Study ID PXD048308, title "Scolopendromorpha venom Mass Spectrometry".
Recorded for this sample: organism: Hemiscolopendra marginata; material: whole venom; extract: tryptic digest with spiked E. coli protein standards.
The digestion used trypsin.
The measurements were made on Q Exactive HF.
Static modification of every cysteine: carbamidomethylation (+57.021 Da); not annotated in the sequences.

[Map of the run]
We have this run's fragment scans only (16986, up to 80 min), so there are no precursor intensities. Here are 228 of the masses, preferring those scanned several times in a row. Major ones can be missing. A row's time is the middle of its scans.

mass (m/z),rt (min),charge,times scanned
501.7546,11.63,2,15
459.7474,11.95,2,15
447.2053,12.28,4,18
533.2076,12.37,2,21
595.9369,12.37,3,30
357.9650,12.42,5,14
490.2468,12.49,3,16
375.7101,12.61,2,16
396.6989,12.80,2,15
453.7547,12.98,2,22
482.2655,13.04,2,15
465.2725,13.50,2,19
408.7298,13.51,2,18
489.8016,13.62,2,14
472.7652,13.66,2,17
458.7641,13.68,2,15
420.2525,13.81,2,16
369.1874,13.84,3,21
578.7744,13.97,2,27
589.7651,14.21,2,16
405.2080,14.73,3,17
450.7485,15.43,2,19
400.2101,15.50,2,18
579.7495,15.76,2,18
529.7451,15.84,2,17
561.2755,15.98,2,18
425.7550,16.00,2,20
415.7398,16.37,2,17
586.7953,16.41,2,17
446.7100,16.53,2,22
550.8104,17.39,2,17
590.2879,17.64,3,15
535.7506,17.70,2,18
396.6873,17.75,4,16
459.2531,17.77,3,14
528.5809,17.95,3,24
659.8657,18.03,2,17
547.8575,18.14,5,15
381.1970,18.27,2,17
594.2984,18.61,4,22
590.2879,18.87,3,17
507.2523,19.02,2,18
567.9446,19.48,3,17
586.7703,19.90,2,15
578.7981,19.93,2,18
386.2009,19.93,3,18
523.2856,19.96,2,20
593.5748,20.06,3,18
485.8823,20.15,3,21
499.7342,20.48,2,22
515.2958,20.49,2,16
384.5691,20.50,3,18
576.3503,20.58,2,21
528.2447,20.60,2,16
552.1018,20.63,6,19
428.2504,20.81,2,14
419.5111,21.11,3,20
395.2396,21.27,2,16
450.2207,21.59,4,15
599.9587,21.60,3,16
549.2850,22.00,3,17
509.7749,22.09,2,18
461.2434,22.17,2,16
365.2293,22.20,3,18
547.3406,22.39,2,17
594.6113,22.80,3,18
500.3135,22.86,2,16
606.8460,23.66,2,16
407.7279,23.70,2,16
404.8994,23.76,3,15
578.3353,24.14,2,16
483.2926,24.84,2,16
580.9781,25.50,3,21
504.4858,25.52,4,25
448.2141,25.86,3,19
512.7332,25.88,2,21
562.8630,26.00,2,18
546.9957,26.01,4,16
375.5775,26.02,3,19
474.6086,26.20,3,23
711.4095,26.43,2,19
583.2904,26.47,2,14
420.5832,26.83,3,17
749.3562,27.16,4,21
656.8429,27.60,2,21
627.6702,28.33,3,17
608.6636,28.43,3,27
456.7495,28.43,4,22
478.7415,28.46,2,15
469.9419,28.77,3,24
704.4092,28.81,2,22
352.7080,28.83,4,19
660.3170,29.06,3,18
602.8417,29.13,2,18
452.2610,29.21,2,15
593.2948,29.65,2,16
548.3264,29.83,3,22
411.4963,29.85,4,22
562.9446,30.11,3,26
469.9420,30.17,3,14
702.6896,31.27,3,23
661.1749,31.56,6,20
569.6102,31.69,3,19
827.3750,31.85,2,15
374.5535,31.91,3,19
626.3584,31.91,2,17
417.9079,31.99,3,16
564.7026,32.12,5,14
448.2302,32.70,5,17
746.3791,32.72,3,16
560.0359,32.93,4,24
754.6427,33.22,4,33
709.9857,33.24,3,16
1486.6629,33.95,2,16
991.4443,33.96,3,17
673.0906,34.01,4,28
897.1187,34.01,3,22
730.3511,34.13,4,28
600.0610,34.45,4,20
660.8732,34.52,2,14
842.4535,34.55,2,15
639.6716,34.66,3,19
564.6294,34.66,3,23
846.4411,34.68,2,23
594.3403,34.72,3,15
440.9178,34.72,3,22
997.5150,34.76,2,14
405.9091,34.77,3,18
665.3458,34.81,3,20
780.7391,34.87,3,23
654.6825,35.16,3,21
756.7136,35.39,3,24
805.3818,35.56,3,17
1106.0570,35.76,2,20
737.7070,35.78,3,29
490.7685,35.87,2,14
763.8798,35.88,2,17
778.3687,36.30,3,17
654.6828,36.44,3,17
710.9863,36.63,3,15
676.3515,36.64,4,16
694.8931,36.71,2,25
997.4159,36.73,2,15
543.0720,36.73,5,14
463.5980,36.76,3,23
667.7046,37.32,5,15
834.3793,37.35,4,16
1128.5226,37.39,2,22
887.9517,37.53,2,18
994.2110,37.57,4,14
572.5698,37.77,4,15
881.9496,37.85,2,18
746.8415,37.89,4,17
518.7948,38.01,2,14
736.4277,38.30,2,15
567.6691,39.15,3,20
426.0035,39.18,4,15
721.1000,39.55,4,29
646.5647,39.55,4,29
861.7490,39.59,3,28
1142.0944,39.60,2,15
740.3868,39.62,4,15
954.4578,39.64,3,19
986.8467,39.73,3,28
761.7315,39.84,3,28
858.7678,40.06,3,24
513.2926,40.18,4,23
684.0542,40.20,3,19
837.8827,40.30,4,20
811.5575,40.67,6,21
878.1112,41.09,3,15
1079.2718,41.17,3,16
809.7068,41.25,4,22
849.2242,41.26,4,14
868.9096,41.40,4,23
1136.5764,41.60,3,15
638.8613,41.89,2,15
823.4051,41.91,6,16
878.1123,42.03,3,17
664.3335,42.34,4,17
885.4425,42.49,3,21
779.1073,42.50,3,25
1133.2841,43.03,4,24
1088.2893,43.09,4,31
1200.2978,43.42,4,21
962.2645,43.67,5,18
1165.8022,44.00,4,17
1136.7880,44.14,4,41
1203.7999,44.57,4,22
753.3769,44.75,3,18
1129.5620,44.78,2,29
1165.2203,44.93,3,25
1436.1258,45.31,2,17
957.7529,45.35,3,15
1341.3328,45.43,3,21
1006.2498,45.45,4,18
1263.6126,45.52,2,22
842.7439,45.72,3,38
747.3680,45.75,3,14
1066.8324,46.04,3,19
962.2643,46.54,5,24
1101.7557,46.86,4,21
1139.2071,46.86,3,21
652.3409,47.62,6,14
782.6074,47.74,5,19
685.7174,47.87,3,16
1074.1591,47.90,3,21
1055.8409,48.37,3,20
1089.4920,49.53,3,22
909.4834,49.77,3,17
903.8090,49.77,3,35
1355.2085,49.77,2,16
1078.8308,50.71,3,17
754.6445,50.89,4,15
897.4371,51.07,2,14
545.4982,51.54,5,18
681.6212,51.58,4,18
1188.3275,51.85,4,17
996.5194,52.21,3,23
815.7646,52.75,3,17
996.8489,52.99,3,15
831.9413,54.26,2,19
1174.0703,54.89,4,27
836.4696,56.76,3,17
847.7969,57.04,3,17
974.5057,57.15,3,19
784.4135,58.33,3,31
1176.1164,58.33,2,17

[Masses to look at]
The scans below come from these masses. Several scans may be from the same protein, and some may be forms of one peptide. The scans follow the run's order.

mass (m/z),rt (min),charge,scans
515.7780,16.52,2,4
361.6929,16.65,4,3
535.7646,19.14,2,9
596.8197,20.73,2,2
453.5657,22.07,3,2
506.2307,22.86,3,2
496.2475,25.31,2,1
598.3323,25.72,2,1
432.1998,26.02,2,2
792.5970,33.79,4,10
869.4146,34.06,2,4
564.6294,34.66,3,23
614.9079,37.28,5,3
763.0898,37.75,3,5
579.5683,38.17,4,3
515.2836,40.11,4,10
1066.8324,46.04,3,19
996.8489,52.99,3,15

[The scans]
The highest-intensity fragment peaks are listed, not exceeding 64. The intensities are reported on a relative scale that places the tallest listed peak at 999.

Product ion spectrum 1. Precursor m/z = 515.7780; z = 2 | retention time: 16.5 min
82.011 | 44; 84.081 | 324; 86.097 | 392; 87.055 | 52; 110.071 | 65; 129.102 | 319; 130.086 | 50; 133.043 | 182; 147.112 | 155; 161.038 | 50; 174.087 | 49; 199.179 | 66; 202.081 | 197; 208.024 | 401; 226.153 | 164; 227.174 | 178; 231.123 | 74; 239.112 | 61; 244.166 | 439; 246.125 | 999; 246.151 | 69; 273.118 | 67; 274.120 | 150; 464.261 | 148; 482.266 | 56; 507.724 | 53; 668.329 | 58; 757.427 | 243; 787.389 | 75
Labelled peaks:
y1	147.112
y2	244.166
y4	482.266
y6	757.427
b2	274.120
b6	787.389
y1-H2O	129.102
y1-NH3	130.086
y2-H2O	226.153
y4-H2O	464.261
b5-H2O	668.329
a1	133.043
a2	246.125
int(HT)	239.112
imm. K-NH3	84.081
imm. L/I	86.097
imm. H	110.071
Candidate peptides:
1) CIFKHTPK - 99%
Source protein: Cysteine-rich venom protein (A0A646QI70, Hemiscolopendra marginata)

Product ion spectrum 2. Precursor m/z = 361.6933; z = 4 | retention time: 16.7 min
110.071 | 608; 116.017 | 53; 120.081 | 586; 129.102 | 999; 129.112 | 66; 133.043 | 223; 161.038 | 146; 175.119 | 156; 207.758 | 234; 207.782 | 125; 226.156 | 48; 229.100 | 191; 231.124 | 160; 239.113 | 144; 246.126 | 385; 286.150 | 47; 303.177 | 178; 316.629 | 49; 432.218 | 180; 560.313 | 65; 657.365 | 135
Labelled peaks:
y1	175.119
y2	303.177
y3	432.218
y4	560.313
y5	657.365
y2-NH3	286.150
a1	133.043
a2	246.126
int(PK)	226.156
int(HT)	239.113
imm. H	110.071
imm. F	120.081
imm. R	129.112
Candidate peptides:
1) CIFKHTPKEQR - 99%
Source protein: Cysteine-rich venom protein (A0A646QI70, Hemiscolopendra marginata)

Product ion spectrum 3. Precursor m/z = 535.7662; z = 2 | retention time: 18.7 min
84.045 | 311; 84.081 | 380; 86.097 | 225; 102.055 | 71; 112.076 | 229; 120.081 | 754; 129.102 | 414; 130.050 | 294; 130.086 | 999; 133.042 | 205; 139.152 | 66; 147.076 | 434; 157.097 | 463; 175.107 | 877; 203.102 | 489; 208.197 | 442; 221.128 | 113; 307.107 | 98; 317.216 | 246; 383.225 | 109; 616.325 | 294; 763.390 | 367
Labelled peaks: -
Candidate peptides: not identified

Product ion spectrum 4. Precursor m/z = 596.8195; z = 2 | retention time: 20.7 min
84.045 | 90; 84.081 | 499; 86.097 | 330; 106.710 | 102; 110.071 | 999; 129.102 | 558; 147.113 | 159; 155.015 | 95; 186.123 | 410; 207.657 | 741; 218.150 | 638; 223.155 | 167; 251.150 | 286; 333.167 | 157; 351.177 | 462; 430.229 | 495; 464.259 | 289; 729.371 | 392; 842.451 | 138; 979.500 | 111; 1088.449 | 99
Labelled peaks:
y1	147.113
y2	218.150
y4	430.229
y7	729.371
y8	842.451
b3	351.177
b4	464.259
y1-H2O	129.102
b3-H2O	333.167
a2	186.123
int(HI-CO)	223.155
int(HI)	251.150
imm. E-H2O	84.045
imm. K-NH3	84.081
imm. L/I	86.097
imm. H	110.071
Candidate peptides:
1) NVHIIGEPDAK - 99%
Source protein: Venom protein (A0A646QCE5, Hemiscolopendra marginata)

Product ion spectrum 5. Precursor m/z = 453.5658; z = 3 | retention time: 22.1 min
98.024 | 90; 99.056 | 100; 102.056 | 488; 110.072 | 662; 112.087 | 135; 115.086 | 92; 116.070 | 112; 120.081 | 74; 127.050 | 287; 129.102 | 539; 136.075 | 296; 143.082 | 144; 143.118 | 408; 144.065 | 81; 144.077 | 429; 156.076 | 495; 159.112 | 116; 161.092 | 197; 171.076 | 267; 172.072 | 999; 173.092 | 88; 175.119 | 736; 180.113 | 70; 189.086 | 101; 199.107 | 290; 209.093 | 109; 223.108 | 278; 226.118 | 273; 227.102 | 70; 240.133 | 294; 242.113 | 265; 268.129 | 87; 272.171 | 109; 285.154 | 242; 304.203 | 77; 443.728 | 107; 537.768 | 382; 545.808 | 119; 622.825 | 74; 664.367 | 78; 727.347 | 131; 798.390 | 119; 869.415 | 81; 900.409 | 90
Labelled peaks:
y1	175.119
y7(2+)	443.728
y9(2+)	537.768
y11(2+)	622.825
b2	172.072
b3	285.154
y5-NH3	727.347
y6-NH3	798.390
y7-NH3	869.415
b3-NH3	268.129
a2	144.077
imm. R-NH3	112.087
imm. Y	136.075
Candidate peptides:
1) NGISTAASYYRR - 90%
Source protein: Venom protein (A0A646QCE5, Hemiscolopendra marginata)

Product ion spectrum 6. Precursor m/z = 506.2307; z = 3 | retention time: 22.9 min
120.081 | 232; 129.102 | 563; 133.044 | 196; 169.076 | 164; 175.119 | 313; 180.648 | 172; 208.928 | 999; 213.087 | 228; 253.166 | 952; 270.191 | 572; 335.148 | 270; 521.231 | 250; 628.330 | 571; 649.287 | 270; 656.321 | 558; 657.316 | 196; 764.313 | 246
Labelled peaks:
y1	175.119
y2	335.148
y3	521.231
y4	649.287
y5	764.313
b2	270.191
b5	656.321
b2-NH3	253.166
int(PD)	213.087
imm. C(cam)	133.044
Candidate peptides:
1) LRPCEPDQWCR - 99%
Source protein: SLPTX11 (A0A646QFD0, Hemiscolopendra marginata)

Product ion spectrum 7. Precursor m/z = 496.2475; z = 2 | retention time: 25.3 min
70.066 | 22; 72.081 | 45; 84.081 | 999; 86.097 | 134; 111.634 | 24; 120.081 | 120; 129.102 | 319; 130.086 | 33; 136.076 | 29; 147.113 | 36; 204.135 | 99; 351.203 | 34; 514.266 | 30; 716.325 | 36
Labelled peaks:
y1	147.113
y2	204.135
y3	351.203
y4	514.266
y6	716.325
y1-H2O	129.102
y1-NH3	130.086
imm. K-NH3	84.081
imm. F	120.081
imm. Y	136.076
Candidate peptides:
1) KFSDYFGK - 99%
Source protein: Venom protein (A0A646QFF7, Hemiscolopendra marginata)

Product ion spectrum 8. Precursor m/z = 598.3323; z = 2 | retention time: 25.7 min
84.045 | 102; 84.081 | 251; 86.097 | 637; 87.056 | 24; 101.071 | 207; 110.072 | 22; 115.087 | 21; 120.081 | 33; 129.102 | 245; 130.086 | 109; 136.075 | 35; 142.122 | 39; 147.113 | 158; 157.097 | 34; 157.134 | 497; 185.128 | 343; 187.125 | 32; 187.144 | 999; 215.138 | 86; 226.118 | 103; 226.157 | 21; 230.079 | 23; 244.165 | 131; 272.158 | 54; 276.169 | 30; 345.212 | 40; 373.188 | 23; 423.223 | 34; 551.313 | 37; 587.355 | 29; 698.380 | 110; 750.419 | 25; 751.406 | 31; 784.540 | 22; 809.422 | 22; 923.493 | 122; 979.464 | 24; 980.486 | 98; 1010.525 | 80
Labelled peaks:
y1	147.113
y3	423.223
y4	551.313
y5	698.380
y7	923.493
y8	1010.525
b2	185.128
b3	272.158
y1-H2O	129.102
y1-NH3	130.086
y6-NH3	809.422
a2	157.134
a3	244.165
int(PQ)	226.118
int(FK)	276.169
int(PQF)	373.188
imm. E-H2O	84.045
imm. K-NH3	84.081
imm. L/I	86.097
imm. Q	101.071
imm. F	120.081
Candidate peptides:
1) ALSPQFKFEK at M+1 - 99%
Source protein: Venom protein (A0A646QCE5, Hemiscolopendra marginata)

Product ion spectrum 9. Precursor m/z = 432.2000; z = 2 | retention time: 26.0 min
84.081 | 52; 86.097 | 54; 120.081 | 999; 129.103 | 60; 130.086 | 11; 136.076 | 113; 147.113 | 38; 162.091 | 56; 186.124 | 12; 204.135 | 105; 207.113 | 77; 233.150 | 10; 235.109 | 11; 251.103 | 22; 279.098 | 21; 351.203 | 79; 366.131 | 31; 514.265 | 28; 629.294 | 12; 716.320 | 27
Relative to scan 7, the neutral mass is about 128.10 Da lighter. Recurring here: scan 7's y1, y2, y3, y4 and y6.
Labelled peaks:
y1	147.113
y2	204.135
y3	351.203
y4	514.265
y5	629.294
y6	716.320
b2	235.109
y1-H2O	129.103
y1-NH3	130.086
y2-H2O	186.124
a2	207.113
int(DY-CO)	251.103
int(DY)	279.098
int(SDY)	366.131
imm. K-NH3	84.081
imm. F	120.081
imm. Y	136.076
Candidate peptides:
1) FSDYFGK - 99%
Source protein: Venom protein (A0A646QFF7, Hemiscolopendra marginata)

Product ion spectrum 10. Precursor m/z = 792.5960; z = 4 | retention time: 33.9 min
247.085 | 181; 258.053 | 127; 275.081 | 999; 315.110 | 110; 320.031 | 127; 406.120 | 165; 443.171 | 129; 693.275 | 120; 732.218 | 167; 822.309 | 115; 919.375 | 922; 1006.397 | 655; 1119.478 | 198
Labelled peaks:
y5	693.275
y6	822.309
y7	919.375
y8	1006.397
y9	1119.478
b2	275.081
b3	406.120
b2-NH3	258.053
a2	247.085
Candidate peptides:
1) NCMPACNILKDKWCEQLSPECCPTR - 90%
Source protein: SLPTX10 (A0A646QD99, Hemiscolopendra marginata)

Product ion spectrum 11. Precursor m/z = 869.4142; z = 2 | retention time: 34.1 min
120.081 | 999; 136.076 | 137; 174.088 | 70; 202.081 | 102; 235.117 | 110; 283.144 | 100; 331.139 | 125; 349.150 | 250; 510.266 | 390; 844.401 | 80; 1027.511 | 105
Labelled peaks:
y4	510.266
y9	1027.511
b2	202.081
b3	349.150
b3-H2O	331.139
a2	174.088
int(PH)	235.117
imm. F	120.081
imm. Y	136.076
Candidate peptides:
1) NSFYAQALGEFPHEK - 90%
Source protein: Venom protein (A0A646QFF7, Hemiscolopendra marginata)

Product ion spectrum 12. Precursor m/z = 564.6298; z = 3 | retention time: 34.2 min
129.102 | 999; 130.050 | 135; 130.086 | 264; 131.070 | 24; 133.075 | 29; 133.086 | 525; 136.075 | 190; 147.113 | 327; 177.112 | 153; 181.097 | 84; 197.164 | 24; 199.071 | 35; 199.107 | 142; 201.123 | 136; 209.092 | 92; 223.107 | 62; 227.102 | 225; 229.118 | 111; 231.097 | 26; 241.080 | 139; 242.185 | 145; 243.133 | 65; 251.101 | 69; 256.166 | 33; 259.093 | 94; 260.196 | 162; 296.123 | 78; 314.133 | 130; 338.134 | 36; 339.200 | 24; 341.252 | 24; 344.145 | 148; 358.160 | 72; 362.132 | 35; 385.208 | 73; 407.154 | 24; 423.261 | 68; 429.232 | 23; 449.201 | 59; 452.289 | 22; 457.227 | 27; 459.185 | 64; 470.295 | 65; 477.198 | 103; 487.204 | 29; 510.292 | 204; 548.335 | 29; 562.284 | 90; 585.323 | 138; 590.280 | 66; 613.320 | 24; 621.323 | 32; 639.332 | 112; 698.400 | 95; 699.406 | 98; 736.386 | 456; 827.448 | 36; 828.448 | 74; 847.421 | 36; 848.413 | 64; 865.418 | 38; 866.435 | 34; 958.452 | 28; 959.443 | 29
Labelled peaks:
y1	147.113
y2	260.196
y3	423.261
y4	510.292
y5	639.332
y6	736.386
y7	865.418
b2	242.185
b3	341.252
b4	470.295
b5	585.323
b6	698.400
b7	827.448
y1-H2O	129.102
y1-NH3	130.086
y5-H2O	621.323
y7-H2O	847.421
b4-H2O	452.289
int(PES-H2O)	296.123
int(PES)	314.133
int(VED)	344.145
int(EDL)	358.160
int(VEDL)	457.227
int(PESY)	477.198
int(EDLE)	487.204
int(PESYL)	590.280
imm. Y	136.075
Candidate peptides:
1) LKVEDLEEPESYLK - 99%
Source protein: SLPTX10 (A0A646QD99, Hemiscolopendra marginata)

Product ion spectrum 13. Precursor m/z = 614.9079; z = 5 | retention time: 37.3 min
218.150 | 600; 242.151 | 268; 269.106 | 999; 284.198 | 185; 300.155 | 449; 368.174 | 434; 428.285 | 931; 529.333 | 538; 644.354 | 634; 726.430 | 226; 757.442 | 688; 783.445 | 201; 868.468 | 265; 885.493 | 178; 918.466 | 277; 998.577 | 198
Labelled peaks:
y2	218.150
b3	300.155
Candidate peptides:
1) LEGELQTLHADLDEMLNEAKQSEEKAK at M+1 - 30%
2) none of these - 70%
Source protein: MyosinH (A0A646QCE6, Hemiscolopendra marginata), if the peptide is right

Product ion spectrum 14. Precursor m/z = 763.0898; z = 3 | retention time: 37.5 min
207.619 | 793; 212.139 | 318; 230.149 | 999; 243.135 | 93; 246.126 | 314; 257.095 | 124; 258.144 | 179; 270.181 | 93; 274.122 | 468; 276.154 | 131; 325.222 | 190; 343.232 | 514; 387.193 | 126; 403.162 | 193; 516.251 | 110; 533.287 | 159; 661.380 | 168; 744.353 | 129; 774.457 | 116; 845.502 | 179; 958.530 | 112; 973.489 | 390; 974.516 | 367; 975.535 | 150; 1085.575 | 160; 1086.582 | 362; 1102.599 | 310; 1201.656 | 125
Labelled peaks:
y2	276.154
y4	533.287
y5	661.380
y6	774.457
y7	845.502
y9	1102.599
y10	1201.656
b2	230.149
b3	343.232
b8	973.489
b9	1086.582
y2-H2O	258.144
y3-H2O	387.193
y4-NH3	516.251
y9-NH3	1085.575
b2-H2O	212.139
b3-H2O	325.222
b4-H2O(2+)	243.135
int(IC-CO)	246.126
int(IC)	274.122
int(CLE)	403.162
Candidate peptides:
1) TKICLELDIVQEAIKKEEK - 99%
Source protein: SLPTX10 (A0A646QD99, Hemiscolopendra marginata)

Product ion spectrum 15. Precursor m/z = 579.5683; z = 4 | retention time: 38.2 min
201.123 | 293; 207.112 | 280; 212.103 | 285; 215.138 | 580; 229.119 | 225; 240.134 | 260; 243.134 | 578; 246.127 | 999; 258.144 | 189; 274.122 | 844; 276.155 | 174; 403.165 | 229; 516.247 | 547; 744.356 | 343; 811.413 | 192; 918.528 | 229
Labelled peaks:
y2	276.155
y7	918.528
b2	274.122
b4	516.247
b6	744.356
y2-H2O	258.144
a2	246.127
int(LD-CO)	201.123
int(LE-CO)	215.138
int(LD)	229.119
int(LE)	243.134
int(CLE)	403.165
Candidate peptides:
1) ICLELDIVQEAIKKEEKEK - 90%
Source protein: SLPTX10 (A0A646QD99, Hemiscolopendra marginata)

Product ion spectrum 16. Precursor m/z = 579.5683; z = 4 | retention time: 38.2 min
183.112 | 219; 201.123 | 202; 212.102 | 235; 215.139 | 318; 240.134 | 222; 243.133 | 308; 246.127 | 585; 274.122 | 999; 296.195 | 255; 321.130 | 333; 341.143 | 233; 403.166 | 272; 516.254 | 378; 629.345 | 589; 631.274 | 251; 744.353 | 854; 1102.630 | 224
Same precursor as scan 15 and at about the same time. Shared peaks include that scan's b2, b4 and b6.
Labelled peaks:
y9	1102.630
b2	274.122
b4	516.254
b5	629.345
b6	744.353
a2	246.127
int(LE-CO)	215.139
int(LE)	243.133
int(CLE)	403.166
Candidate peptides:
1) ICLELDIVQEAIKKEEKEK - 90%
Source protein: SLPTX10 (A0A646QD99, Hemiscolopendra marginata)

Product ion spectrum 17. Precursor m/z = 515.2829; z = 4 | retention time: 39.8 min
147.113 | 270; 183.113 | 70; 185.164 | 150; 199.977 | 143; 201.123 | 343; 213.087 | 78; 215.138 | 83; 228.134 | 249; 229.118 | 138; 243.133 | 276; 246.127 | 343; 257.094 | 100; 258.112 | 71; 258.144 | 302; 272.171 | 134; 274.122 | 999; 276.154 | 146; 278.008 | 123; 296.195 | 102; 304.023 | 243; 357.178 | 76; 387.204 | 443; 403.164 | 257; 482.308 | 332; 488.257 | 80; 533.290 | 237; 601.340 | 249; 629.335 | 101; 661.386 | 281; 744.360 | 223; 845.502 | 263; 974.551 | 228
Relative to scan 14, the neutral mass is about 229.15 Da lighter. The peaks in common include scan 14's y2, y4, y5 and y7. Moved by the same mass: scan 14's b8 to 744.360 (b6 here).
Labelled peaks:
y1	147.113
y2	276.154
y4	533.290
y5	661.386
y7	845.502
y8	974.551
y10(2+)	601.340
b2	274.122
b3	387.204
b5	629.335
b6	744.360
y2-H2O	258.144
a2	246.127
int(LD-CO)	201.123
int(LE-CO)	215.138
int(VQ)	228.134
int(LD)	229.118
int(LE)	243.133
int(VQE)	357.178
int(CLE)	403.164
Candidate peptides:
1) ICLELDIVQEAIKKEEK - 99%
Source protein: SLPTX10 (A0A646QD99, Hemiscolopendra marginata)

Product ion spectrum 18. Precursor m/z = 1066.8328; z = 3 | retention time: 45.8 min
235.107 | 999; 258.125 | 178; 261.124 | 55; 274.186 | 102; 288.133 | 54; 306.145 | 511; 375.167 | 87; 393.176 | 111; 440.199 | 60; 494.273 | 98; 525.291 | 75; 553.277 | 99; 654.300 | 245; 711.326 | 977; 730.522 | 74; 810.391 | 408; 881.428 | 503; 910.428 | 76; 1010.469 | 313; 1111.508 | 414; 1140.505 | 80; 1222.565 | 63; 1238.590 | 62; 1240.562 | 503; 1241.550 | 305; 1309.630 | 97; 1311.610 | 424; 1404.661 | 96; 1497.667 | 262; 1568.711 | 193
Labelled peaks:
y2	274.186
y4	494.273
y5	654.300
y6	711.326
y7	810.391
y8	881.428
y9	1010.469
y10	1111.508
y11	1240.562
y12	1311.610
y13	1497.667
y14	1568.711
b2	235.107
b3	306.145
b4	393.176
y11-H2O	1222.565
b3-H2O	288.133
b4-H2O	375.167
int(AW)	258.125
int(PGGPM)	440.199
int(PGGPMI)	553.277
Candidate peptides:
1) SFASPGGPMIGHYTQVAWAETEAVGCGYVR - 99%
Source protein: Cysteine-rich venom protein (A0A646QI70, Hemiscolopendra marginata)

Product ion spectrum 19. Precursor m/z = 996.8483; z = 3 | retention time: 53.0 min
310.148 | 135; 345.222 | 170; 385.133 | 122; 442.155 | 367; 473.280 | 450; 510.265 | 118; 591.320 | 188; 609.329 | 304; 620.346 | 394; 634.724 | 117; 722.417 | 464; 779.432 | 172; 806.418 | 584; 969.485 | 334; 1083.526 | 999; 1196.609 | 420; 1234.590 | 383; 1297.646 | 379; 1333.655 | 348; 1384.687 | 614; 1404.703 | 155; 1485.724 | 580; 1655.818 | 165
Labelled peaks: -
Candidate peptides: unidentified

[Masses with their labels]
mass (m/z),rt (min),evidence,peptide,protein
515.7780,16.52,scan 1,CIFKHTPK,Cysteine-rich venom protein (A0A646QI70)
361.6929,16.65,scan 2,CIFKHTPKEQR,Cysteine-rich venom protein (A0A646QI70)
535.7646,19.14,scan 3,no label,-
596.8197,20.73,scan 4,NVHIIGEPDAK,Venom protein (A0A646QCE5)
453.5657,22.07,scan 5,NGISTAASYYRR,Venom protein (A0A646QCE5)
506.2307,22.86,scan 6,LRPCEPDQWCR,SLPTX11 (A0A646QFD0)
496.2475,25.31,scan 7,KFSDYFGK,Venom protein (A0A646QFF7)
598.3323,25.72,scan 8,ALSPQFKFEK at M+1,Venom protein (A0A646QCE5)
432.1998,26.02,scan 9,FSDYFGK,Venom protein (A0A646QFF7)
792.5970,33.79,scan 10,NCMPACNILKDKWCEQLSPECCPTR,SLPTX10 (A0A646QD99)
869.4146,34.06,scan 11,NSFYAQALGEFPHEK,Venom protein (A0A646QFF7)
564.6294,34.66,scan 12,LKVEDLEEPESYLK,SLPTX10 (A0A646QD99)
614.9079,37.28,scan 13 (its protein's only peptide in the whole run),LEGELQTLHADLDEMLNEAKQSEEKAK at M+1 (only a guess),"MyosinH (A0A646QCE6), if the peptide is right (rests on one peptide)"
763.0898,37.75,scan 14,TKICLELDIVQEAIKKEEK,SLPTX10 (A0A646QD99)
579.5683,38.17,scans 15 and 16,ICLELDIVQEAIKKEEKEK,SLPTX10 (A0A646QD99)
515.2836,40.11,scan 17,ICLELDIVQEAIKKEEK,SLPTX10 (A0A646QD99)
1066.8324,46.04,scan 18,SFASPGGPMIGHYTQVAWAETEAVGCGYVR,Cysteine-rich venom protein (A0A646QI70)
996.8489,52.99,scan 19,no label,-

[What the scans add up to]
- Scans 1, 2 and 18: 3 peptides of Cysteine-rich venom protein (A0A646QI70, Hemiscolopendra marginata). These scans cover residues 84-94 and 136-165 of its 212 residues.
- Scans 4, 5 and 8: 3 peptides of Venom protein (A0A646QCE5, Hemiscolopendra marginata). These scans cover residues 39-49, 199-208 and 259-270 of its 372 residues.
- Scans 7, 9 and 11: 3 peptides of Venom protein (A0A646QFF7, Hemiscolopendra marginata). These scans cover residues 171-193 of its 196 residues.
- Scans 10, 12, 14, 15, 16 and 17: 5 peptides of SLPTX10 (A0A646QD99, Hemiscolopendra marginata). These scans cover residues 24-37 and 58-103 of its 115 residues.